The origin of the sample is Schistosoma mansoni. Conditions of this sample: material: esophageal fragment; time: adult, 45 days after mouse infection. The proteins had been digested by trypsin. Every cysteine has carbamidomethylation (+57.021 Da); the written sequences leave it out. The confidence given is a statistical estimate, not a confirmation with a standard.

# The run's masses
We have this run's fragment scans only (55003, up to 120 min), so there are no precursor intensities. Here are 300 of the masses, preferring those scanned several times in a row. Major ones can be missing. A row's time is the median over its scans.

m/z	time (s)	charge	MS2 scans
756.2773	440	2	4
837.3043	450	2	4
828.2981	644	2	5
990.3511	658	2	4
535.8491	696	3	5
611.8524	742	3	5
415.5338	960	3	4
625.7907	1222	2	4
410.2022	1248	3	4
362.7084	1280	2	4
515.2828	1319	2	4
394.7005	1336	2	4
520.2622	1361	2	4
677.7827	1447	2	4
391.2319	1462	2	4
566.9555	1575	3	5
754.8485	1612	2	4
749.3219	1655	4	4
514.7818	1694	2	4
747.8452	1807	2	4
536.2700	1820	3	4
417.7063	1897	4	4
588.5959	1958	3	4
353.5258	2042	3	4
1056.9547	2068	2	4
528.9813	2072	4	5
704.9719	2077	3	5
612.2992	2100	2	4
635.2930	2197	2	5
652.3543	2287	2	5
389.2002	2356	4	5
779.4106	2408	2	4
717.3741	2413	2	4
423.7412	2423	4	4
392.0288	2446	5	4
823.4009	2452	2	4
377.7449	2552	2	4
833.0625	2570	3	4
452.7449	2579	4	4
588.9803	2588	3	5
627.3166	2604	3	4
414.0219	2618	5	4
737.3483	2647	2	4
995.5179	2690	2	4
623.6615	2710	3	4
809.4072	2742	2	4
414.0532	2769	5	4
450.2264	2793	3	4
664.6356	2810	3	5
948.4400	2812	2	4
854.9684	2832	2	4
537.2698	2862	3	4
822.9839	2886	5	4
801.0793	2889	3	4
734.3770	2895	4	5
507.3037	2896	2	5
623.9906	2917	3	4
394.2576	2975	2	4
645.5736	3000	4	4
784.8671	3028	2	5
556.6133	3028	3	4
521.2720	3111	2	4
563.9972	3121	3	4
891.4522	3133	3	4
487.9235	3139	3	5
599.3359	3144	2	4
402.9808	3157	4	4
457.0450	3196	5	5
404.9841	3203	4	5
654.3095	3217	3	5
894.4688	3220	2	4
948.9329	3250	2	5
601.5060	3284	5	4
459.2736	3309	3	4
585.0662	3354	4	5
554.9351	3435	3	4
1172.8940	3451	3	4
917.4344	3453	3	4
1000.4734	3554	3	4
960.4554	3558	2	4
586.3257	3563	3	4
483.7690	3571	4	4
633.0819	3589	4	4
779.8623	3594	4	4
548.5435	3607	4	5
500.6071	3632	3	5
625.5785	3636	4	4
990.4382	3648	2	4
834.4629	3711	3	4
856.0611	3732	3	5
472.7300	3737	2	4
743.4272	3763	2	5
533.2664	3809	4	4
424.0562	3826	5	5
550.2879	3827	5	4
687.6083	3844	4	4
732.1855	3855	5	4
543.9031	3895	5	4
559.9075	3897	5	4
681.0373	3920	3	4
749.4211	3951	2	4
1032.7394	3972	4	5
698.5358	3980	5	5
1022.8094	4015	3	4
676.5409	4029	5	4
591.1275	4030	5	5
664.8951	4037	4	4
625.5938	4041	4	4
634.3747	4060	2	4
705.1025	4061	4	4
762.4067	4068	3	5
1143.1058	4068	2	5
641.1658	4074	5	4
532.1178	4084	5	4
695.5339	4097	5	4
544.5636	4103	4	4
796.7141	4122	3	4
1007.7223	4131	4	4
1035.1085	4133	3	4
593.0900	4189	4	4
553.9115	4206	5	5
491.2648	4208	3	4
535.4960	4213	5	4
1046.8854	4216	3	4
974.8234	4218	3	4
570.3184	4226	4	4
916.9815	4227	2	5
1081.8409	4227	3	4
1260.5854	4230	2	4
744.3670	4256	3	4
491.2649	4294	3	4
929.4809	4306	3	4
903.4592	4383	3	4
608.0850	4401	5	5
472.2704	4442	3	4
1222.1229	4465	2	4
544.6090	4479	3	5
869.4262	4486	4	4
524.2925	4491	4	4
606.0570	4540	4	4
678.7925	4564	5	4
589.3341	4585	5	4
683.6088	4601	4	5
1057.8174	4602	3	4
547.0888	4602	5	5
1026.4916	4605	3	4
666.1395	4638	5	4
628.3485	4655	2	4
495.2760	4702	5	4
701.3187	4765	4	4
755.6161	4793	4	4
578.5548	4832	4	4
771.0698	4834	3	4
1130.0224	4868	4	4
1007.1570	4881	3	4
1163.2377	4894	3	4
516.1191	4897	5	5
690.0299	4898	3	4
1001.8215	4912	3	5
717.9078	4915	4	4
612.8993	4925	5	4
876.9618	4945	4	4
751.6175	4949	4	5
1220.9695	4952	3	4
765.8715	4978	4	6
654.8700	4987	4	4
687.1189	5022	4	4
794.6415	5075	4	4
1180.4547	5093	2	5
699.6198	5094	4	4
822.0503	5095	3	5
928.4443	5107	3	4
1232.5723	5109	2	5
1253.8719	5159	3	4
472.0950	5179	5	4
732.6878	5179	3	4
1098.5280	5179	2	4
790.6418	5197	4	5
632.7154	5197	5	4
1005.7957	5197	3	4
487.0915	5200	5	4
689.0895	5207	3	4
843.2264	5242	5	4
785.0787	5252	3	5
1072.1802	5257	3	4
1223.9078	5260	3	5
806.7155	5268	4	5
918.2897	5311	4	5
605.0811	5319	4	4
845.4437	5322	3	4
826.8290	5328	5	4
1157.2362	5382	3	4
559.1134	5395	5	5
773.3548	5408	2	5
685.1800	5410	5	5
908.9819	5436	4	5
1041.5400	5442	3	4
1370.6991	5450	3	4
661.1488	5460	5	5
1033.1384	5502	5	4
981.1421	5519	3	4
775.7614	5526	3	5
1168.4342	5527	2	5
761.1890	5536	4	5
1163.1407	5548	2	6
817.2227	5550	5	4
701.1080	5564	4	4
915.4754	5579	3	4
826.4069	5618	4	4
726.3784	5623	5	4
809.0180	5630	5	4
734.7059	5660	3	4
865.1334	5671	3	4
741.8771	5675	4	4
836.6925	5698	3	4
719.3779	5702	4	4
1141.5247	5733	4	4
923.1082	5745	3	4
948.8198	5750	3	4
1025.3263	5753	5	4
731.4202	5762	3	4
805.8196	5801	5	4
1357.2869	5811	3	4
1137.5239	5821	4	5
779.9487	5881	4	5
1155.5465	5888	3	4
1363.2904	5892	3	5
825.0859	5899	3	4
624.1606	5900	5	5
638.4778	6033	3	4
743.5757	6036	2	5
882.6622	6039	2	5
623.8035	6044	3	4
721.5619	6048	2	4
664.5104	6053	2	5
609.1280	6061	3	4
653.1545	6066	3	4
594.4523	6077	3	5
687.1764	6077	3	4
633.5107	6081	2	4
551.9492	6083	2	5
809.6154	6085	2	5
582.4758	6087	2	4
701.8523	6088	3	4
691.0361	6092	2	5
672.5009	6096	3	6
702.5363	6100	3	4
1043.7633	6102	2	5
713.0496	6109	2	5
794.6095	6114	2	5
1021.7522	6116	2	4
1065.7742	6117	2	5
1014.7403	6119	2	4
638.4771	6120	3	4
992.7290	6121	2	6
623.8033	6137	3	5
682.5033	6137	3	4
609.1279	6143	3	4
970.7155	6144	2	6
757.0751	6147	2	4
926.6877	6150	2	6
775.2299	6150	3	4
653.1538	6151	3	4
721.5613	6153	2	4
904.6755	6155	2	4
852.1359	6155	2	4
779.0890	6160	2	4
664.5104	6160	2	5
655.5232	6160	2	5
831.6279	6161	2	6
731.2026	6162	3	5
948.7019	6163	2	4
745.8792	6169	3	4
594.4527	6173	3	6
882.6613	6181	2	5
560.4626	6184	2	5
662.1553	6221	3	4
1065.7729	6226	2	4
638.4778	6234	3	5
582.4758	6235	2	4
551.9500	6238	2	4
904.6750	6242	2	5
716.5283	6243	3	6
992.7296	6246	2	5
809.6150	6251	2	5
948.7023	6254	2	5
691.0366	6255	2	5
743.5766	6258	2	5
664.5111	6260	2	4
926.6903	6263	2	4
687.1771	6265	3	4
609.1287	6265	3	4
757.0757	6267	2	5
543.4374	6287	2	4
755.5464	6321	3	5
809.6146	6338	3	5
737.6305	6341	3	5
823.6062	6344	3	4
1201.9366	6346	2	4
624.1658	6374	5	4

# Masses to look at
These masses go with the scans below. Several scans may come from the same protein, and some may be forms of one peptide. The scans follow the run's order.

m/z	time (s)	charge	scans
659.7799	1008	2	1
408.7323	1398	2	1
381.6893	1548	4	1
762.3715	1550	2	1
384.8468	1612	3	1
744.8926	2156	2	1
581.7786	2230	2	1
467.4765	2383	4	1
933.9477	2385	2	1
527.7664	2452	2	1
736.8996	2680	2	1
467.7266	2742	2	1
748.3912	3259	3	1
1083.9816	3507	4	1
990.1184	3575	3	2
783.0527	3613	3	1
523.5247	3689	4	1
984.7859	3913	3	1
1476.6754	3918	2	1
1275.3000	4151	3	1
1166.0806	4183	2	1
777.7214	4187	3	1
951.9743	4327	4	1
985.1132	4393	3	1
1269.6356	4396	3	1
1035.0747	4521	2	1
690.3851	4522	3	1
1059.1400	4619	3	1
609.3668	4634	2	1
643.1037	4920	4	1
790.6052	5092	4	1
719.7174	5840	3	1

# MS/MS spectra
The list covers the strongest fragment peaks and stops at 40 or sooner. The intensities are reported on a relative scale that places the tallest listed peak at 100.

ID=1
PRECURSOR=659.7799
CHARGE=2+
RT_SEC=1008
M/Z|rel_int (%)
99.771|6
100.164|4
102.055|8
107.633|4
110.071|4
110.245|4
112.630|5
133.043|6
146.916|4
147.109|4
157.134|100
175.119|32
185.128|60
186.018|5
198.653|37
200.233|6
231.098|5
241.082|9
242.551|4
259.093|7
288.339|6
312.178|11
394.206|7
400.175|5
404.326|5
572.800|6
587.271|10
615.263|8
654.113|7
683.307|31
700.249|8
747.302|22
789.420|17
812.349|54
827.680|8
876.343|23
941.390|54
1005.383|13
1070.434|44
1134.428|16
Peak assignments:
* 175.119 = y1
* 312.178 = y2
* 587.271 = y4
* 747.302 = y5
* 876.343 = y6
* 1005.383 = y7
* 1134.428 = y8
* 185.128 = b2
* 683.307 = y5-CH4SO
* 812.349 = y6-CH4SO
* 941.390 = y7-CH4SO
* 1070.434 = y8-CH4SO
* 157.134 = a2
* 231.098 = internal EE-CO
* 241.082 = internal EE-H2O
* 259.093 = internal EE
* 102.055 = imm E
* 110.071 = imm H
* 133.043 = imm C(cam)
Leading candidate: ALEEECQM[+15.9949]HR
Match confidence: high
Other possibilities: none
From: Spectrin beta chain (A0A3Q0KNV9)

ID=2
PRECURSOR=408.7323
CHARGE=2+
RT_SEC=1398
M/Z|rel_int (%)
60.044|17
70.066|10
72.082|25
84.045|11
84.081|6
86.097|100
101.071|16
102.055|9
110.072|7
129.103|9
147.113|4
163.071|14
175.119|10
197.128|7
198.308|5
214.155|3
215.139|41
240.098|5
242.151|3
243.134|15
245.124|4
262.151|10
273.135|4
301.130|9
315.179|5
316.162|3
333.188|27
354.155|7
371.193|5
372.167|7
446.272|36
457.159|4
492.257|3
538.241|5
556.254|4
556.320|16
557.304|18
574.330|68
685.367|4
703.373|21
Peak assignments:
* 175.119 = y1
* 262.151 = y2
* 333.188 = y3
* 446.272 = y4
* 574.330 = y5
* 703.373 = y6
* 243.134 = b2
* 371.193 = b3
* 245.124 = y2-NH3
* 315.179 = y3-H2O
* 316.162 = y3-NH3
* 556.320 = y5-H2O
* 557.304 = y5-NH3
* 685.367 = y6-H2O
* 215.139 = a2
* 214.155 = internal QL-CO
* 242.151 = internal QL
* 60.044 = imm S
* 84.045 = imm E-H2O
* 86.097 = imm L/I
* 101.071 = imm Q
* 102.055 = imm E
Leading candidate: LEQLASR
Match confidence: high
Other possibilities: none
From: Spectrin beta chain (A0A3Q0KNV9)

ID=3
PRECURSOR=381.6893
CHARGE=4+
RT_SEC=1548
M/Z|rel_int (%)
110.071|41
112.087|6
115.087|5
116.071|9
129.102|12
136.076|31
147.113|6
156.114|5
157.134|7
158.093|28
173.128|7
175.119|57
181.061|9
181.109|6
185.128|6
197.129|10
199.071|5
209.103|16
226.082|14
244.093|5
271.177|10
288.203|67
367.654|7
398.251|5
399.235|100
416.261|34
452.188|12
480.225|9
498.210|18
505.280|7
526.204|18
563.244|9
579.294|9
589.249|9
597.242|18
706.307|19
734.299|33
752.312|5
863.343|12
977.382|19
Peak assignments:
* 175.119 = y1
* 288.203 = y2
* 416.261 = y3
* 244.093 = b2
* 752.312 = b6
* 158.093 = y1-NH3
* 271.177 = y2-NH3
* 398.251 = y3-H2O
* 399.235 = y3-NH3
* 226.082 = b2-H2O
* 526.204 = b4-H2O
* 597.242 = b5-H2O
* 734.299 = b6-H2O
* 367.654 = b6-H2O++
* 863.343 = b7-H2O
* 977.382 = b8-H2O
* 181.109 = internal HA-CO
* 209.103 = internal HA
* 452.188 = internal AHEN
* 110.071 = imm H
* 112.087 = imm R-NH3
* 136.076 = imm Y
Leading candidate: ENYHAHENIQLR
Match confidence: high
Other possibilities: none
From: Spectrin beta chain (A0A3Q0KNV9)

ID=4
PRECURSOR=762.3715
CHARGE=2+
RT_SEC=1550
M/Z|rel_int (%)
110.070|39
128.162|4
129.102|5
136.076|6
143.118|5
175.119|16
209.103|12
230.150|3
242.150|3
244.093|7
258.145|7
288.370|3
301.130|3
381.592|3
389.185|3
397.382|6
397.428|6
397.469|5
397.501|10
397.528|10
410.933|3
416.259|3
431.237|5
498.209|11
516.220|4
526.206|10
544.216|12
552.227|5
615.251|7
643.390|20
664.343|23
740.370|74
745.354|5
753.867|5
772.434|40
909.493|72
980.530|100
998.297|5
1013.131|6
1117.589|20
The same neutral mass as scan 3, in a different charge state and at about the same time. The peaks in common include scan 3's b2, y1 and y3.
Peak assignments:
* 175.119 = y1
* 416.259 = y3
* 643.390 = y5
* 772.434 = y6
* 909.493 = y7
* 980.530 = y8
* 1117.589 = y9
* 244.093 = b2
* 544.216 = b4
* 615.251 = b5
* 498.209 = b8++
* 526.206 = b4-H2O
* 516.220 = a4
* 753.867 = p-NH3++
* 209.103 = internal HA
* 242.150 = internal IQ
* 301.130 = internal YH
* 110.070 = imm H
* 136.076 = imm Y
Leading candidate: ENYHAHENIQLR
Match confidence: high
Other possibilities: none
From: Spectrin beta chain (A0A3Q0KNV9)

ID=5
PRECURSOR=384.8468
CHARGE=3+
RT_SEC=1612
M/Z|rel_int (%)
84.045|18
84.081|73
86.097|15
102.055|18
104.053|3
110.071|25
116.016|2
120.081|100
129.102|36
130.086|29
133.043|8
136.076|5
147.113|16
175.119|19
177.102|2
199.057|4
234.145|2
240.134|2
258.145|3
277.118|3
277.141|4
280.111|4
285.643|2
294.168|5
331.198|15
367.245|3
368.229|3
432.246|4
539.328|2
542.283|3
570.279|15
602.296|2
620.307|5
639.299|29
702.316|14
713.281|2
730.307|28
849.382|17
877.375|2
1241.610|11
Peak assignments:
* 147.113 = y1
* 294.168 = b2
* 570.279 = b4
* 285.643 = b4++
* 730.307 = b5
* 877.375 = b6
* 129.102 = y1-H2O
* 130.086 = y1-NH3
* 258.145 = y2-H2O
* 277.141 = b2-NH3
* 713.281 = b5-NH3
* 542.283 = a4
* 702.316 = a5
* 849.382 = a6
* 277.118 = internal FE
* 84.045 = imm E-H2O
* 84.081 = imm K-NH3
* 102.055 = imm E
* 110.071 = imm H
* 120.081 = imm F
* 133.043 = imm C(cam)
Leading candidate: HRFECFEK
Match confidence: high
Other possibilities: none
From: Spectrin beta chain (A0A3Q0KNV9)

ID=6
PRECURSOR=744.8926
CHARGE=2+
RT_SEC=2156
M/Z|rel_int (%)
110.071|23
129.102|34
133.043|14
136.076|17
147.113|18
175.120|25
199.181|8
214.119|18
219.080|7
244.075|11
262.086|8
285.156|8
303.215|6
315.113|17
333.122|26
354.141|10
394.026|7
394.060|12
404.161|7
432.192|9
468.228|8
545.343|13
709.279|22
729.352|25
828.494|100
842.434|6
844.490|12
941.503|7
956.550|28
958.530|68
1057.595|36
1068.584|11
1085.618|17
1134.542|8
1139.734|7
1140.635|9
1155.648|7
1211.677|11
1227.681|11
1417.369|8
Peak assignments:
* 175.120 = y1
* 303.215 = y2
* 545.343 = y4
* 844.490 = y7
* 958.530 = y8
* 1057.595 = y9
* 214.119 = b2
* 285.156 = b3
* 432.192 = b4
* 941.503 = y8-NH3
* 1140.635 = y10-CH4SO
* 1211.677 = y11-CH4SO
* 333.122 = internal NAM[+15.9949]
Leading candidate: VNAM[+15.9949]VNVAEELKR
Match confidence: high
Other possibilities: none
From: Spectrin beta chain (A0A3Q0KNV9)

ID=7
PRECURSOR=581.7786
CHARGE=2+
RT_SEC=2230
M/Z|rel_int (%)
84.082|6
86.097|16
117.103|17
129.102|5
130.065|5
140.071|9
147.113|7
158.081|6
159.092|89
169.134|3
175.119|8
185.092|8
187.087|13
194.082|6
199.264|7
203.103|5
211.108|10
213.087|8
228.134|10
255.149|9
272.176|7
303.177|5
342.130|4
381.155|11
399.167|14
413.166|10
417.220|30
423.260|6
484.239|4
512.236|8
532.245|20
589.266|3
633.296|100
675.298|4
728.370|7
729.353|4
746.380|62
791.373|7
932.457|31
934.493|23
Peak assignments:
* 175.119 = y1
* 303.177 = y2
* 417.220 = y3
* 532.245 = y4
* 633.296 = y5
* 746.380 = y6
* 932.457 = y7
* 728.370 = y6-H2O
* 729.353 = y6-NH3
* 213.087 = b2-H2O
* 399.167 = b3-H2O
* 203.103 = a2
* 86.097 = imm L/I
* 159.092 = imm W
Leading candidate: ETWLTDNQR
Match confidence: high
Other possibilities: none
From: Spectrin beta chain (A0A3Q0KNV9)

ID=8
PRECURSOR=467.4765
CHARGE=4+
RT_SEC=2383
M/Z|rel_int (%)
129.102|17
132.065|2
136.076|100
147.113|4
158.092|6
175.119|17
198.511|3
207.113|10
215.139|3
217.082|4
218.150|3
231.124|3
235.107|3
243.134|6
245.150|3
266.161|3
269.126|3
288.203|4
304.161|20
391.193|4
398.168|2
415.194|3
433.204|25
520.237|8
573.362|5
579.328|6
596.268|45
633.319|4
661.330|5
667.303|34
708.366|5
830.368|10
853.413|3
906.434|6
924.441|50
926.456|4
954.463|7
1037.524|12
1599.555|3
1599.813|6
Peak assignments:
* 175.119 = y1
* 304.161 = y2
* 433.204 = y3
* 596.268 = y4
* 667.303 = y5
* 830.368 = y6
* 266.161 = b2
* 579.328 = b5
* 708.366 = b6
* 924.441 = b8
* 1037.524 = b9
* 158.092 = y1-NH3
* 415.194 = y3-H2O
* 906.434 = b8-H2O
* 207.113 = internal YA-CO
* 215.139 = internal IE-CO
* 217.082 = internal TD
* 235.107 = internal YA
* 243.134 = internal IE
* 136.076 = imm Y
Leading candidate: KHEAIETDIYAYEER
Match confidence: high
Other possibilities: none
From: Spectrin beta chain (A0A3Q0KNV9)

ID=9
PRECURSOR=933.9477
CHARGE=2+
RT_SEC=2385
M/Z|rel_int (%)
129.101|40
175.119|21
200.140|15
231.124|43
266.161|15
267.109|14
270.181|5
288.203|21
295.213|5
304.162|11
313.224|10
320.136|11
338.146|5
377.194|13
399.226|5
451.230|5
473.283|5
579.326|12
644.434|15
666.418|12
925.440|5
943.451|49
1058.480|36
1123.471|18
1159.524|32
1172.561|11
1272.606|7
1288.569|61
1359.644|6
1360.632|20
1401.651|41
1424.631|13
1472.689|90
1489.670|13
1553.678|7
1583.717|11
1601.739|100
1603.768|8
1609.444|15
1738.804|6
The same neutral mass as scan 8, at another charge and at about the same time. Shared peaks include scan 8's b2, b5, y1 and y2.
Peak assignments:
* 175.119 = y1
* 304.162 = y2
* 943.451 = y7
* 1058.480 = y8
* 1159.524 = y9
* 1288.569 = y10
* 1401.651 = y11
* 1472.689 = y12
* 1601.739 = y13
* 1738.804 = y14
* 266.161 = b2
* 579.326 = b5
* 1583.717 = y13-H2O
* 377.194 = b3-H2O
* 925.440 = p-NH3++
* 267.109 = internal HE
* 320.136 = internal HEA-H2O
* 338.146 = internal HEA
* 451.230 = internal HEAI
Leading candidate: KHEAIETDIYAYEER
Match confidence: high
Other possibilities: none
From: Spectrin beta chain (A0A3Q0KNV9)

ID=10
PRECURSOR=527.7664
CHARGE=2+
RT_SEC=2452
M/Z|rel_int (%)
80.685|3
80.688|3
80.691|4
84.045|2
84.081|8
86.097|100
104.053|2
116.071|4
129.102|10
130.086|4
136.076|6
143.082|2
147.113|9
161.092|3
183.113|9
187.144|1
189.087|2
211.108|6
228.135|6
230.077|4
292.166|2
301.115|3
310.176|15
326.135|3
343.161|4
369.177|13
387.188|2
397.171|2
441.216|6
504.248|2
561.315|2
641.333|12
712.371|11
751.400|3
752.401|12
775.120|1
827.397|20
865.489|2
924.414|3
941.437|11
Peak assignments:
* 147.113 = y1
* 310.176 = y2
* 441.216 = y3
* 641.333 = y5
* 712.371 = y6
* 827.397 = y7
* 941.437 = y8
* 228.135 = b2
* 343.161 = b3
* 129.102 = y1-H2O
* 130.086 = y1-NH3
* 292.166 = y2-H2O
* 924.414 = y8-NH3
* 211.108 = b2-NH3
* 326.135 = b3-NH3
* 397.171 = b4-NH3
* 230.077 = internal ND
* 301.115 = internal NDA
* 387.188 = internal DALS
* 84.081 = imm K-NH3
* 86.097 = imm L/I
* 104.053 = imm M
* 136.076 = imm Y
Leading candidate: LNDALSMYK
Match confidence: high
Other possibilities: none
From: Spectrin beta chain (A0A3Q0KNV9)

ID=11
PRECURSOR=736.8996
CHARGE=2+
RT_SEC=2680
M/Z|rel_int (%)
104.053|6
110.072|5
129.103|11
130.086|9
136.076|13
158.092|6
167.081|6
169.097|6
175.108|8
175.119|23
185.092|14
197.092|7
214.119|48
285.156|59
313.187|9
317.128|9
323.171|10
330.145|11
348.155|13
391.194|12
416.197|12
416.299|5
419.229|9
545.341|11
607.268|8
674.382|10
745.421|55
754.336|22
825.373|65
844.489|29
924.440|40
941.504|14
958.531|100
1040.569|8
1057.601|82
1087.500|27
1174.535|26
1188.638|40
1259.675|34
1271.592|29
Against scan 6, the neutral mass is about 15.99 Da lighter. Shared peaks include that scan's b2, b3, y1, y4, y7, y8 and y9. Moved by the same mass: scan 6's b4 to 416.197.
Peak assignments:
* 175.119 = y1
* 416.299 = y3
* 545.341 = y4
* 674.382 = y5
* 745.421 = y6
* 844.489 = y7
* 958.531 = y8
* 1057.601 = y9
* 1188.638 = y10
* 1259.675 = y11
* 214.119 = b2
* 285.156 = b3
* 416.197 = b4
* 158.092 = y1-NH3
* 941.504 = y8-NH3
* 1040.569 = y9-NH3
* 197.092 = b2-NH3
* 313.187 = internal VNV
* 317.128 = internal NAM
* 104.053 = imm M
Leading candidate: VNAMVNVAEELKR
Match confidence: high
Other possibilities: none
From: Spectrin beta chain (A0A3Q0KNV9)
Likely interfering peptide: TTPSYVAFTDSER (2+), giving y3 391.194, y5 607.268, y6 754.336, y7 825.373, y8 924.440, y9 1087.500, y10 1174.535, y11 1271.592

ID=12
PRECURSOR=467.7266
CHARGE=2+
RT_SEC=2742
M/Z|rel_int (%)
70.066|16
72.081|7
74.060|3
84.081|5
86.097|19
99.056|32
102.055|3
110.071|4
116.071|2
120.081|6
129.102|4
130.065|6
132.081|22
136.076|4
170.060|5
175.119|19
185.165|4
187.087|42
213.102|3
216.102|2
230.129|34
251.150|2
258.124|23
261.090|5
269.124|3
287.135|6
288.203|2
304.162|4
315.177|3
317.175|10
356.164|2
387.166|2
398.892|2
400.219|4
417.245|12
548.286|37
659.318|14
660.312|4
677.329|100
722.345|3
Peak assignments:
* 175.119 = y1
* 304.162 = y2
* 417.245 = y3
* 548.286 = y4
* 677.329 = y5
* 258.124 = b2
* 387.166 = b3
* 287.135 = y2-NH3
* 400.219 = y3-NH3
* 659.318 = y5-H2O
* 230.129 = a2
* 261.090 = internal EM
* 86.097 = imm L/I
* 102.055 = imm E
Leading candidate: AWEMLER
Match confidence: high
Other possibilities: none
From: Spectrin beta chain (A0A3Q0KNV9)

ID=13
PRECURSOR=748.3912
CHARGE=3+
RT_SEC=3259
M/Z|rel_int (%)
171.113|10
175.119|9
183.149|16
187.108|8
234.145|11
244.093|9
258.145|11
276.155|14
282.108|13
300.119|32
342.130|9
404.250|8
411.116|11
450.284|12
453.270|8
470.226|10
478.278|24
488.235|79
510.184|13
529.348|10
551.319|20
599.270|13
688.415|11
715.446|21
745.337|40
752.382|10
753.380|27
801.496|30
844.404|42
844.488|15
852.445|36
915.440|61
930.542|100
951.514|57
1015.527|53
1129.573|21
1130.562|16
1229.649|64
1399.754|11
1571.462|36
Peak assignments:
* 276.155 = y2
* 488.235 = y4
* 745.337 = y6
* 844.404 = y7
* 915.440 = y8
* 478.278 = b4
* 688.415 = b6
* 801.496 = b7
* 930.542 = b8
* 1229.649 = b11
* 1399.754 = b13
* 258.145 = y2-H2O
* 470.226 = y4-H2O
* 599.270 = y5-NH3
* 450.284 = a4
* 171.113 = internal VA
* 282.108 = internal PSD-H2O
* 300.119 = internal PSD
* 342.130 = internal PDE
* 453.270 = internal PLLE
Leading candidate: LNLHPLLEPSDVAVEQPDEK
Match confidence: high
Other possibilities: none
From: Spectrin beta chain (A0A3Q0KNV9)

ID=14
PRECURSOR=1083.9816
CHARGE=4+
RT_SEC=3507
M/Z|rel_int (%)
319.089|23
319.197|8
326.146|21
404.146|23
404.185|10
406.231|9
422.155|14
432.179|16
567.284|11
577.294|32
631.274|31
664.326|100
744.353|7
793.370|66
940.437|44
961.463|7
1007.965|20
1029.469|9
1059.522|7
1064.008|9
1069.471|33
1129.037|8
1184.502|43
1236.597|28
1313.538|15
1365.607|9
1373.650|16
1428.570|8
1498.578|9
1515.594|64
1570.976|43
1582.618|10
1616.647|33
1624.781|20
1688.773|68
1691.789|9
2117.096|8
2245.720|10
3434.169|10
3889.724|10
Peak assignments:
* 319.197 = y3
* 406.231 = y4
* 577.294 = y6
* 664.326 = y7
* 793.370 = y8
* 940.437 = y9
* 1069.471 = y10
* 1184.502 = y11
* 1313.538 = y12
* 1428.570 = y13
* 1515.594 = y14
* 1616.647 = y15
* 319.089 = b2
* 432.179 = b3
* 631.274 = b5
* 744.353 = b6
* 1236.597 = b10
* 1373.650 = b11
* 1688.773 = b13
* 1064.008 = b17++
* 1498.578 = y14-NH3
* 1059.522 = b9-CH4SO
* 1624.781 = b13-CH4SO
* 404.185 = a3
* 326.146 = internal PNN
* 567.284 = internal PNNIQ
Leading candidate: [+42.0106]-M[+15.9949]EIQAIHQNLHWEPNNIQNANYTSDEDEFESGNSTAK
Match confidence: high
Other possibilities: none
From: Spectrin beta chain (A0A3Q0KNV9)

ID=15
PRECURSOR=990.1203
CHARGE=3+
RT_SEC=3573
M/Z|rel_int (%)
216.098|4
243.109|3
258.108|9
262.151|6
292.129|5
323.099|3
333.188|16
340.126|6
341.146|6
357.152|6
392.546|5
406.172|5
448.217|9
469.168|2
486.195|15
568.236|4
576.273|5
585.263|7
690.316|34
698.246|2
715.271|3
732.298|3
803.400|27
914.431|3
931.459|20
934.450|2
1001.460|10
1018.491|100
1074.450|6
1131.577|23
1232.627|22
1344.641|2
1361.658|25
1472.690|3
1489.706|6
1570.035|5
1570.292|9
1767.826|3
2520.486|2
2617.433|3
Peak assignments:
* 262.151 = y2
* 333.188 = y3
* 448.217 = y4
* 576.273 = y5
* 690.316 = y6
* 803.400 = y7
* 931.459 = y8
* 1018.491 = y9
* 1131.577 = y10
* 1232.627 = y11
* 1361.658 = y12
* 357.152 = b3
* 486.195 = b4
* 585.263 = b5
* 732.298 = b6
* 1074.450 = b9
* 216.098 = y4-NH3++
* 914.431 = y8-NH3
* 1001.460 = y9-NH3
* 1344.641 = y12-NH3
* 1472.690 = y13-NH3
* 340.126 = b3-NH3
* 469.168 = b4-NH3
* 568.236 = b5-NH3
* 715.271 = b6-NH3
* 243.109 = internal NQ
* 258.108 = internal QE
* 292.129 = internal YQ
* 406.172 = internal QNY
Leading candidate: NNQEVM[+15.9949]DNLQNYQETISQLNQDASR
Match confidence: high
Other possibilities: none
From: Spectrin beta chain (A0A3Q0KNV9)

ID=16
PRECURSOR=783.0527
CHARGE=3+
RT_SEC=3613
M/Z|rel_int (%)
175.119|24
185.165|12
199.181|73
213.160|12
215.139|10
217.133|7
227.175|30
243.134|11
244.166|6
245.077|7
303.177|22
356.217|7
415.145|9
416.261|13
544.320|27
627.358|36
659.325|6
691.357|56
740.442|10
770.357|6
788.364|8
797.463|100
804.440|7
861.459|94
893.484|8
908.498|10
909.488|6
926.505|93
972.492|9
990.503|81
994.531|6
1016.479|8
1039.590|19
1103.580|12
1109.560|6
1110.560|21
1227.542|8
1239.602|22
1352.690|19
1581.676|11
Peak assignments:
* 175.119 = y1
* 303.177 = y2
* 416.261 = y3
* 544.320 = y4
* 691.357 = y5
* 804.440 = y6
* 861.459 = y7
* 990.503 = y8
* 1103.580 = y9
* 227.175 = b2
* 356.217 = b3
* 659.325 = b6
* 788.364 = b7
* 1016.479 = b9
* 627.358 = y5-CH4SO
* 740.442 = y6-CH4SO
* 797.463 = y7-CH4SO
* 926.505 = y8-CH4SO
* 972.492 = y8-H2O
* 1039.590 = y9-CH4SO
* 770.357 = b7-H2O
* 1227.542 = b11-NH3
* 199.181 = a2
* 215.139 = internal IE-CO
* 243.134 = internal IE
* 245.077 = internal DE
Leading candidate: LIESTDELDNNLEGIM[+15.9949]QLQR
Match confidence: high
Other possibilities: none
From: Spectrin beta chain (A0A3Q0KNV9)

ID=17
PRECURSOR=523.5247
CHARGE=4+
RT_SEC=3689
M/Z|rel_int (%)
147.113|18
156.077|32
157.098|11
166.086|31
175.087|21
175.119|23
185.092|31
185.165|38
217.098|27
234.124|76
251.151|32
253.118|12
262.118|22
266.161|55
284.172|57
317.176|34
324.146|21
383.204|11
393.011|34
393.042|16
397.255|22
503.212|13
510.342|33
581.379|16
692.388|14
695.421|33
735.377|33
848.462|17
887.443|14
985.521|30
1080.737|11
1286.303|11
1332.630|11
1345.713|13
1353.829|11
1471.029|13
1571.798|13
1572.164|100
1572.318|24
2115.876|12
Peak assignments:
* 147.113 = y1
* 284.172 = y2
* 397.255 = y3
* 510.342 = y4
* 581.379 = y5
* 695.421 = y6
* 262.118 = b2
* 266.161 = y2-H2O
* 234.124 = a2
Leading candidate: NFTTSWRDGLAFNALIHK
Match confidence: fairly high
Other possibilities: none
From: Spectrin beta chain (A0A3Q0KNV9)

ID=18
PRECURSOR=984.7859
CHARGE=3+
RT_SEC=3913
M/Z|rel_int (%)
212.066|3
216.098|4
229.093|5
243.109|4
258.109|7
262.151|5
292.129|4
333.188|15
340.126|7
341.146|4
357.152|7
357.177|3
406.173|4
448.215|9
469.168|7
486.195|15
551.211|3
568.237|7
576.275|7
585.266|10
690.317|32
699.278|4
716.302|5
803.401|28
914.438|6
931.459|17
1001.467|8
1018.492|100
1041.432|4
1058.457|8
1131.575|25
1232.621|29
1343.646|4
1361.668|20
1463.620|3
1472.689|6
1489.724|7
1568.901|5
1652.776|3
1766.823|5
Compared with scan 15, the neutral mass is about 16.00 Da lighter. Recurring here: scan 15's y5, y6, y7, y8, y9, y10, y11 and y12. Shifted by that mass: scan 15's b6 to 716.302, b9 to 1058.457.
Peak assignments:
* 262.151 = y2
* 333.188 = y3
* 448.215 = y4
* 576.275 = y5
* 690.317 = y6
* 803.401 = y7
* 931.459 = y8
* 1018.492 = y9
* 1131.575 = y10
* 1232.621 = y11
* 1361.668 = y12
* 1489.724 = y13
* 1652.776 = y14
* 1766.823 = y15
* 229.093 = b2
* 357.152 = b3
* 486.195 = b4
* 585.266 = b5
* 716.302 = b6
* 1058.457 = b9
* 1463.620 = b12
* 216.098 = y4-NH3++
* 914.438 = y8-NH3
* 1001.467 = y9-NH3
* 1343.646 = y12-H2O
* 1472.689 = y13-NH3
* 212.066 = b2-NH3
* 340.126 = b3-NH3
* 469.168 = b4-NH3
* 568.237 = b5-NH3
* 699.278 = b6-NH3
* 1041.432 = b9-NH3
* 243.109 = internal NQ
* 258.109 = internal QE
* 292.129 = internal YQ
* 357.177 = internal QEV
* 406.173 = internal QNY
Leading candidate: NNQEVMDNLQNYQETISQLNQDASR
Match confidence: high
Other possibilities: none
From: Spectrin beta chain (A0A3Q0KNV9)

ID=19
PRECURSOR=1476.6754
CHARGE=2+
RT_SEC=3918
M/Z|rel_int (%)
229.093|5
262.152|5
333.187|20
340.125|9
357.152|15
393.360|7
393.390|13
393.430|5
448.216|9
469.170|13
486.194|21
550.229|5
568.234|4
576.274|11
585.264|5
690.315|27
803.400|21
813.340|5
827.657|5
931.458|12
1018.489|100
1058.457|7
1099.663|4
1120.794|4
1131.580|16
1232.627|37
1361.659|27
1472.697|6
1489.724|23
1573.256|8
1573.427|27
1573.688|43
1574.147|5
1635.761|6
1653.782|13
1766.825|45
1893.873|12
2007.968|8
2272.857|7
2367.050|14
The same neutral mass as scan 18, at another charge and at about the same time. The peaks in common include that scan's y7, y8, y9, y10, y11, y12, y13 and y15.
Peak assignments:
* 262.152 = y2
* 333.187 = y3
* 448.216 = y4
* 576.274 = y5
* 690.315 = y6
* 803.400 = y7
* 931.458 = y8
* 1018.489 = y9
* 1131.580 = y10
* 1232.627 = y11
* 1361.659 = y12
* 1489.724 = y13
* 1766.825 = y15
* 2007.968 = y17
* 229.093 = b2
* 357.152 = b3
* 486.194 = b4
* 585.264 = b5
* 1058.457 = b9
* 1472.697 = y13-NH3
* 1635.761 = y14-NH3
* 340.125 = b3-NH3
* 469.170 = b4-NH3
* 568.234 = b5-NH3
* 1573.688 = b13-H2O
Leading candidate: NNQEVMDNLQNYQETISQLNQDASR
Match confidence: high
Other possibilities: none
From: Spectrin beta chain (A0A3Q0KNV9)

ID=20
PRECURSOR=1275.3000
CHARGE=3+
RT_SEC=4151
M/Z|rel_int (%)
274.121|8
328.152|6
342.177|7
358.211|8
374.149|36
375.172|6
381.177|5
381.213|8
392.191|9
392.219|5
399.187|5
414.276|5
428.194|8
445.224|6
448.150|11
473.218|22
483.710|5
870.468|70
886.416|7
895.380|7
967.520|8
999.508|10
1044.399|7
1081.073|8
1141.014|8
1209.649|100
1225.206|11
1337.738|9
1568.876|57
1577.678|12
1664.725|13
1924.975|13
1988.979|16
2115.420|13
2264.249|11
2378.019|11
Peak assignments:
* 870.468 = y7
* 999.508 = y8
* 1209.649 = y10
* 1337.738 = y11
* 374.149 = b3
* 473.218 = b4
* 886.416 = b8
* 445.224 = a4
* 342.177 = internal NQV
* 358.211 = internal PFI
Leading candidate: MNQVVDQATPFIVGSFTPDM[+15.9949]GAYKPIEPEIVQER picked at isotope +1
Match confidence: low
Other possibilities: MNQVVDQATP[+15.9949]FIVGSFTPDMGAYKPIEPEIVQER picked at isotope +1 (very low); MNQVVDQATPFIVGSFTP[+15.9949]DMGAYKPIEPEIVQER picked at isotope +1 (very low)
From: Spectrin beta chain (A0A3Q0KNV9), if the peptide is right

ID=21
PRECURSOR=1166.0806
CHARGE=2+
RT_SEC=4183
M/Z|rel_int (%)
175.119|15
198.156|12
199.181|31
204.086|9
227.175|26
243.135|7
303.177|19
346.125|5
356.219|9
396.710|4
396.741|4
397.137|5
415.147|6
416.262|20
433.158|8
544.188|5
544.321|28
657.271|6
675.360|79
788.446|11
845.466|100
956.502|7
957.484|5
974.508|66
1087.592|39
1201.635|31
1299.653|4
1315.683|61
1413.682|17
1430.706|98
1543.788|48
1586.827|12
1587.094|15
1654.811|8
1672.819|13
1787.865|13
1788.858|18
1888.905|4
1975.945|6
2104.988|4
Relative to scan 16, the neutral mass is about 15.99 Da lighter. Shared peaks include that scan's b2, b3, y1, y2, y3 and y4. Shifted by that mass: scan 16's y5 to 675.360, y6 to 788.446, y7 to 845.466, y8 to 974.508, y9 to 1087.592.
Peak assignments:
* 175.119 = y1
* 303.177 = y2
* 416.262 = y3
* 544.321 = y4
* 675.360 = y5
* 788.446 = y6
* 845.466 = y7
* 974.508 = y8
* 1087.592 = y9
* 1201.635 = y10
* 1315.683 = y11
* 1430.706 = y12
* 1543.788 = y13
* 1672.819 = y14
* 1888.905 = y16
* 1975.945 = y17
* 2104.988 = y18
* 227.175 = b2
* 356.219 = b3
* 956.502 = y8-H2O
* 957.484 = y8-NH3
* 1413.682 = y12-NH3
* 1654.811 = y14-H2O
* 199.181 = a2
* 243.135 = internal IE
* 346.125 = internal TDE
* 433.158 = internal ESTD
Leading candidate: LIESTDELDNNLEGIMQLQR
Match confidence: high
Other possibilities: none
From: Spectrin beta chain (A0A3Q0KNV9)

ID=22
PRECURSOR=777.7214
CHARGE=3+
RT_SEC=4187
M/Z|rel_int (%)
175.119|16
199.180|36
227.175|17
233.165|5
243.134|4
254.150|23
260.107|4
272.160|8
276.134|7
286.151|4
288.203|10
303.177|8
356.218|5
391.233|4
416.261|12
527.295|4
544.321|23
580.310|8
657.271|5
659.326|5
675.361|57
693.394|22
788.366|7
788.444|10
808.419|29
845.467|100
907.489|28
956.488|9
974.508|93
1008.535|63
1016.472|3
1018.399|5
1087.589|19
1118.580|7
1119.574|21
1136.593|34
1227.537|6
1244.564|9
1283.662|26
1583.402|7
The same neutral mass as scan 21, in a different charge state and at about the same time. Recurring here: that scan's y2, y3, y4, y5, y6, y7, y8 and y9.
Peak assignments:
* 175.119 = y1
* 303.177 = y2
* 416.261 = y3
* 544.321 = y4
* 675.361 = y5
* 788.444 = y6
* 845.467 = y7
* 974.508 = y8
* 1087.589 = y9
* 227.175 = b2
* 356.218 = b3
* 659.326 = b6
* 788.366 = b7
* 1016.472 = b9
* 1244.564 = b11
* 286.151 = y2-NH3
* 527.295 = y4-NH3
* 1227.537 = b11-NH3
* 199.180 = a2
* 243.134 = internal IE
* 260.107 = internal MQ
Leading candidate: LIESTDELDNNLEGIMQLQR
Match confidence: high
Other possibilities: none
From: Spectrin beta chain (A0A3Q0KNV9)
Likely interfering peptide: ASLFQTVDLYELR (2+), giving b3 272.160, y2 288.203, y4 580.310, y5 693.394, y6 808.419, y7 907.489, y8 1008.535, y9 1136.593, y10 1283.662

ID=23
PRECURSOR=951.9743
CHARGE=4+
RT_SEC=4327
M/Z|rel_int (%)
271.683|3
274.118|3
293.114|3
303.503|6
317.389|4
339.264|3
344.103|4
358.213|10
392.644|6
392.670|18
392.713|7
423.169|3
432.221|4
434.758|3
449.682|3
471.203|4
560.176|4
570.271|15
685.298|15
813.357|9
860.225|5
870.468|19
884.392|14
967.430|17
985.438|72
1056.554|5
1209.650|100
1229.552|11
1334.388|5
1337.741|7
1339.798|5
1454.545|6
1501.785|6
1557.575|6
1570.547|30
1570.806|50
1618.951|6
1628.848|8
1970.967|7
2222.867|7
Peak assignments: none
Leading candidate: unidentified

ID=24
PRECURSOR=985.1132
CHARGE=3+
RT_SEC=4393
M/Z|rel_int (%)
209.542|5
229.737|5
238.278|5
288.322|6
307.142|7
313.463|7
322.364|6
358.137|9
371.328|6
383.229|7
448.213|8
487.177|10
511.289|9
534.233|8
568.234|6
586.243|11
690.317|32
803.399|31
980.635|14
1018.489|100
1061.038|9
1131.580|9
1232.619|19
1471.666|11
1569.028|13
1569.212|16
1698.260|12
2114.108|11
Compared with scan 19, this peptide measures about 0.98 Da heavier. The peaks in common include that scan's y4, y6, y7, y9, y10 and y11. Moved by the same mass: scan 19's b3 to 358.137, b4 to 487.177, b5 to 586.243.
Peak assignments:
* 448.213 = y4
* 690.317 = y6
* 803.399 = y7
* 1018.489 = y9
* 1131.580 = y10
* 1232.619 = y11
* 358.137 = b3
* 487.177 = b4
* 586.243 = b5
* 568.234 = b5-H2O
* 534.233 = internal QNYQ
Leading candidate: N[+0.9840]NQEVMDNLQNYQETISQLNQDASR
Match confidence: low
Other possibilities: NN[+0.9840]QEVMDNLQNYQETISQLNQDASR (very low); NNQ[+0.9840]EVMDNLQNYQETISQLNQDASR (very low)
From: Spectrin beta chain (A0A3Q0KNV9)

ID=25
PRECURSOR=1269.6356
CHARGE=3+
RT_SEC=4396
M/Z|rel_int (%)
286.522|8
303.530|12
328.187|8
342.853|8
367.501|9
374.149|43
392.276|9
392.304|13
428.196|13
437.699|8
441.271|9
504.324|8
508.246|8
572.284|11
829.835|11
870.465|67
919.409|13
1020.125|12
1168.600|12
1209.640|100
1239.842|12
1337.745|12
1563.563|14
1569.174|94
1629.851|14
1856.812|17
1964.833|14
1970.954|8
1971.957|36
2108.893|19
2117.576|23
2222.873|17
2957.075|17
Peak assignments:
* 870.465 = y7
* 1209.640 = y10
* 1337.745 = y11
* 1971.957 = y17
* 374.149 = b3
* 572.284 = b5
Leading candidate: MNQVVDQATPFIVGSFTPDMGAYKPIEPEIVQER
Match confidence: low
Other possibilities: none
From: Spectrin beta chain (A0A3Q0KNV9), if the peptide is right

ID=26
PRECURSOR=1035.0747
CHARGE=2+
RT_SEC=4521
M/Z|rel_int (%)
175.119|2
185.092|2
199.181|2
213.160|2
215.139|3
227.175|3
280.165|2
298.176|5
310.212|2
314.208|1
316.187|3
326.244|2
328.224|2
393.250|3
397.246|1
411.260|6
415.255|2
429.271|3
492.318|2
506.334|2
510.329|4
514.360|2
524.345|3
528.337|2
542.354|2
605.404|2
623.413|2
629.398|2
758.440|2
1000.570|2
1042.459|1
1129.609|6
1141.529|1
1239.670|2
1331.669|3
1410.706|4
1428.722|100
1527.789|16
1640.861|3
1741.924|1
Peak assignments:
* 175.119 = y1
* 629.398 = y5
* 758.440 = y6
* 1000.570 = y8
* 1129.609 = y9
* 1331.669 = y11
* 1428.722 = y12
* 1527.789 = y13
* 1640.861 = y14
* 1741.924 = y15
* 227.175 = b2
* 328.224 = b3
* 429.271 = b4
* 542.354 = b5
* 1410.706 = y12-H2O
* 310.212 = b3-H2O
* 411.260 = b4-H2O
* 524.345 = b5-H2O
* 623.413 = b6-H2O
* 199.181 = a2
* 514.360 = a5
* 185.092 = internal PS
* 213.160 = internal LV
* 215.139 = internal LT
* 298.176 = internal LTT-H2O
* 314.208 = internal TLV
* 316.187 = internal LTT
* 397.246 = internal LVPS
* 415.255 = internal TTLV
Leading candidate: LLTTLVPSDEIEELEVIR
Match confidence: high
Other possibilities: none
From: Spectrin beta chain (A0A3Q0KNV9)

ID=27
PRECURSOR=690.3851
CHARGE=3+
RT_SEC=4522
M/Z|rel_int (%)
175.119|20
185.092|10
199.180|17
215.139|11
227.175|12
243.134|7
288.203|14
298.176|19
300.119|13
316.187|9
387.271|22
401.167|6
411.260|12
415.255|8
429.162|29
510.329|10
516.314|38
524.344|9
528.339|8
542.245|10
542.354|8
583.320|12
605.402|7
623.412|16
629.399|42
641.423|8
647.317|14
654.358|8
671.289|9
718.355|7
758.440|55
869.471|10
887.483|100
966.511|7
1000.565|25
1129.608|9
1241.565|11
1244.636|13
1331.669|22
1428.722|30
The same neutral mass as scan 26, in a different charge state and at about the same time. Shared peaks include that scan's b5, y1, y5, y6, y8, y9, y11 and y12.
Peak assignments:
* 175.119 = y1
* 288.203 = y2
* 387.271 = y3
* 516.314 = y4
* 629.399 = y5
* 758.440 = y6
* 887.483 = y7
* 1000.565 = y8
* 1129.608 = y9
* 1244.636 = y10
* 1331.669 = y11
* 1428.722 = y12
* 227.175 = b2
* 542.354 = b5
* 641.423 = b6
* 869.471 = y7-H2O
* 411.260 = b4-H2O
* 524.344 = b5-H2O
* 623.412 = b6-H2O
* 199.180 = a2
* 185.092 = internal PS
* 215.139 = internal LT
* 243.134 = internal EI
* 298.176 = internal LTT-H2O
* 300.119 = internal PSD
* 316.187 = internal LTT
* 415.255 = internal TTLV
* 429.162 = internal PSDE
* 542.245 = internal PSDEI
* 671.289 = internal PSDEIE
Leading candidate: LLTTLVPSDEIEELEVIR
Match confidence: high
Other possibilities: none
From: Spectrin beta chain (A0A3Q0KNV9)

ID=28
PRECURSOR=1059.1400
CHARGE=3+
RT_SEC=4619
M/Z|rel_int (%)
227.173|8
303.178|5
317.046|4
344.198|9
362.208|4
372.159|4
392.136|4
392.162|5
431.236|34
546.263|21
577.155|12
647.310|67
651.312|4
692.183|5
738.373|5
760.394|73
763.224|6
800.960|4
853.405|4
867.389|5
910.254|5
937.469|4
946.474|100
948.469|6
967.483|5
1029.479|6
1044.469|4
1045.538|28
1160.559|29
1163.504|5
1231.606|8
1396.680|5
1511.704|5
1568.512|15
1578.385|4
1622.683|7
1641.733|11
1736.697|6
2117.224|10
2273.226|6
Peak assignments:
* 303.178 = y2
* 431.236 = y3
* 546.263 = y4
* 647.310 = y5
* 760.394 = y6
* 946.474 = y7
* 1045.538 = y8
* 1160.559 = y9
* 1231.606 = y10
* 227.173 = b2
Leading candidate: LIESQDFFQLM[+15.9949]ADCDDADVWLTDQQR
Match confidence: fairly high
Other possibilities: none
From: Spectrin beta chain (A0A3Q0KNV9)

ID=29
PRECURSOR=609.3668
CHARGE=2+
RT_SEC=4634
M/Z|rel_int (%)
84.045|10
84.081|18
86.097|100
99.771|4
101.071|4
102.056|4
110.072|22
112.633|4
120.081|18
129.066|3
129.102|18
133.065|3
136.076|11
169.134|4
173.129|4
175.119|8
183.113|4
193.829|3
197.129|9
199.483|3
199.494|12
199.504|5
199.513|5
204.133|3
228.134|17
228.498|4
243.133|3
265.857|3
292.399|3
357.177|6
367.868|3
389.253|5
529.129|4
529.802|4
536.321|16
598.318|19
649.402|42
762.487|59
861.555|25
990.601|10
Peak assignments:
* 175.119 = y1
* 389.253 = y3
* 536.321 = y4
* 649.402 = y5
* 762.487 = y6
* 861.555 = y7
* 990.601 = y8
* 228.134 = b3
* 357.177 = b4
* 243.133 = internal LE
* 84.045 = imm E-H2O
* 86.097 = imm L/I
* 102.056 = imm E
* 120.081 = imm F
Leading candidate: GGLEVLLFTIR
Match confidence: high
Other possibilities: none
From: Spectrin beta chain (A0A3Q0KNV9)

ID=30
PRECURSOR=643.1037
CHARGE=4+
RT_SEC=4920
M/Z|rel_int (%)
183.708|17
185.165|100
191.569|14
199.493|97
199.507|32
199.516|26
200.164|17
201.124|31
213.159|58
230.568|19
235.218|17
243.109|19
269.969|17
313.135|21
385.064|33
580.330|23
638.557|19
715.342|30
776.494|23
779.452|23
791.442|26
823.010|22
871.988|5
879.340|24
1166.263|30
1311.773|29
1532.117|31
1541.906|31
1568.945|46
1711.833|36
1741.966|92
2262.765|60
Peak assignments:
* 1741.966 = y14
* 213.159 = b2
* 715.342 = b6
* 185.165 = a2
Leading candidate: IVEMNQLWGQLVDLITERKQR
Match confidence: low
Other possibilities: none
From: Spectrin beta chain (A0A3Q0KNV9), if the peptide is right

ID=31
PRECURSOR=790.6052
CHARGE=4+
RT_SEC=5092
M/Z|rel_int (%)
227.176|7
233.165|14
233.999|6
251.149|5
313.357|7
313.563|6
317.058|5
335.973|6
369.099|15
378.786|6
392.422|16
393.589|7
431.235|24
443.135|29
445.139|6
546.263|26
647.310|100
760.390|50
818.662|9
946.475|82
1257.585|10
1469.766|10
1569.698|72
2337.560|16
Against scan 28, this peptide measures about 16.01 Da lighter. Recurring here: that scan's b2, y3, y4, y5, y6 and y7.
Peak assignments:
* 431.235 = y3
* 546.263 = y4
* 647.310 = y5
* 760.390 = y6
* 946.475 = y7
* 227.176 = b2
Leading candidate: LIESQDFFQLMADCDDADVWLTDQQR
Match confidence: low
Other possibilities: none
From: Spectrin beta chain (A0A3Q0KNV9), if the peptide is right

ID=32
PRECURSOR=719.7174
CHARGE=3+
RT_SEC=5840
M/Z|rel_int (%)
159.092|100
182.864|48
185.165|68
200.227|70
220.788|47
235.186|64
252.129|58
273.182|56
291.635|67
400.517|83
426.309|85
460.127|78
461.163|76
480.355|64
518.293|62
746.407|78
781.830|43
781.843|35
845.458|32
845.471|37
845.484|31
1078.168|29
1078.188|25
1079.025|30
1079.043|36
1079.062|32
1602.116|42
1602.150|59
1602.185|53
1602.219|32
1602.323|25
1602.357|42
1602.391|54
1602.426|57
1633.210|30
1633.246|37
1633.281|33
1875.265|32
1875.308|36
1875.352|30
Peak assignments:
* 518.293 = y4
* 746.407 = y6
* 845.471 = y7
* 185.165 = a2
* 159.092 = imm W
Leading candidate: IVEMNQLWGQLVDLITER
Match confidence: low
Other possibilities: none
From: Spectrin beta chain (A0A3Q0KNV9), if the peptide is right

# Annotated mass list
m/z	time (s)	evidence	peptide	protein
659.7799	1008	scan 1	ALEEECQM[+15.9949]HR	Spectrin beta chain (A0A3Q0KNV9)
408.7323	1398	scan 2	LEQLASR	Spectrin beta chain (A0A3Q0KNV9)
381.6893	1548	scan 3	ENYHAHENIQLR	Spectrin beta chain (A0A3Q0KNV9)
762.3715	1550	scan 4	ENYHAHENIQLR	Spectrin beta chain (A0A3Q0KNV9)
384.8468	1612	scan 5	HRFECFEK	Spectrin beta chain (A0A3Q0KNV9)
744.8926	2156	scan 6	VNAM[+15.9949]VNVAEELKR	Spectrin beta chain (A0A3Q0KNV9)
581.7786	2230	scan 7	ETWLTDNQR	Spectrin beta chain (A0A3Q0KNV9)
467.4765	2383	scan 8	KHEAIETDIYAYEER	Spectrin beta chain (A0A3Q0KNV9)
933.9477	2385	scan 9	KHEAIETDIYAYEER	Spectrin beta chain (A0A3Q0KNV9)
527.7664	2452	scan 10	LNDALSMYK	Spectrin beta chain (A0A3Q0KNV9)
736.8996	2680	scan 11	VNAMVNVAEELKR	Spectrin beta chain (A0A3Q0KNV9)
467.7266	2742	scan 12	AWEMLER	Spectrin beta chain (A0A3Q0KNV9)
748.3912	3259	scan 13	LNLHPLLEPSDVAVEQPDEK	Spectrin beta chain (A0A3Q0KNV9)
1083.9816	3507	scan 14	[+42.0106]-M[+15.9949]EIQAIHQNLHWEPNNIQNANYTSDEDEFESGNSTAK	Spectrin beta chain (A0A3Q0KNV9)
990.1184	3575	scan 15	NNQEVM[+15.9949]DNLQNYQETISQLNQDASR	Spectrin beta chain (A0A3Q0KNV9)
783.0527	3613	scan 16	LIESTDELDNNLEGIM[+15.9949]QLQR	Spectrin beta chain (A0A3Q0KNV9)
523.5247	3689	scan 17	NFTTSWRDGLAFNALIHK	Spectrin beta chain (A0A3Q0KNV9)
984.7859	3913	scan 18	NNQEVMDNLQNYQETISQLNQDASR	Spectrin beta chain (A0A3Q0KNV9)
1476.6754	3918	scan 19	NNQEVMDNLQNYQETISQLNQDASR	Spectrin beta chain (A0A3Q0KNV9)
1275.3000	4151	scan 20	MNQVVDQATPFIVGSFTPDM[+15.9949]GAYKPIEPEIVQER picked at isotope +1 (only a guess)	Spectrin beta chain (A0A3Q0KNV9), if the peptide is right
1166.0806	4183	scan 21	LIESTDELDNNLEGIMQLQR	Spectrin beta chain (A0A3Q0KNV9)
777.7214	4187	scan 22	LIESTDELDNNLEGIMQLQR	Spectrin beta chain (A0A3Q0KNV9)
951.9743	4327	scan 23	unknown	-
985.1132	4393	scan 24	N[+0.9840]NQEVMDNLQNYQETISQLNQDASR (site uncertain)	Spectrin beta chain (A0A3Q0KNV9)
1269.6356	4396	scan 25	MNQVVDQATPFIVGSFTPDMGAYKPIEPEIVQER (uncertain)	Spectrin beta chain (A0A3Q0KNV9), if the peptide is right
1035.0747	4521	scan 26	LLTTLVPSDEIEELEVIR	Spectrin beta chain (A0A3Q0KNV9)
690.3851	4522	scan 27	LLTTLVPSDEIEELEVIR	Spectrin beta chain (A0A3Q0KNV9)
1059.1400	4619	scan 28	LIESQDFFQLM[+15.9949]ADCDDADVWLTDQQR	Spectrin beta chain (A0A3Q0KNV9)
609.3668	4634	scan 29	GGLEVLLFTIR	Spectrin beta chain (A0A3Q0KNV9)
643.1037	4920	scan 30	IVEMNQLWGQLVDLITERKQR (uncertain)	Spectrin beta chain (A0A3Q0KNV9), if the peptide is right
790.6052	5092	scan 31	LIESQDFFQLMADCDDADVWLTDQQR (uncertain)	Spectrin beta chain (A0A3Q0KNV9), if the peptide is right
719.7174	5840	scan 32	IVEMNQLWGQLVDLITER (uncertain)	Spectrin beta chain (A0A3Q0KNV9), if the peptide is right

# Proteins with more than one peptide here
- Scans 1, 2, 3, 4, 5, 6, 7, 8, 9, 10, 11, 12, 13, 14, 15, 16, 17, 18, 19, 21, 22, 24, 26, 27, 28 and 29: 17 peptides of Spectrin beta chain (A0A3Q0KNV9). These scans cover residues 1-37, 196-213, 244-263, 359-369, 394-400, 419-425, 434-442, 462-501, 686-695, 744-769, 789-813, 850-858, 876-901 and 982-1001 of its 2340 residues. Scans 20, 25, 30, 31 and 32 may belong here too.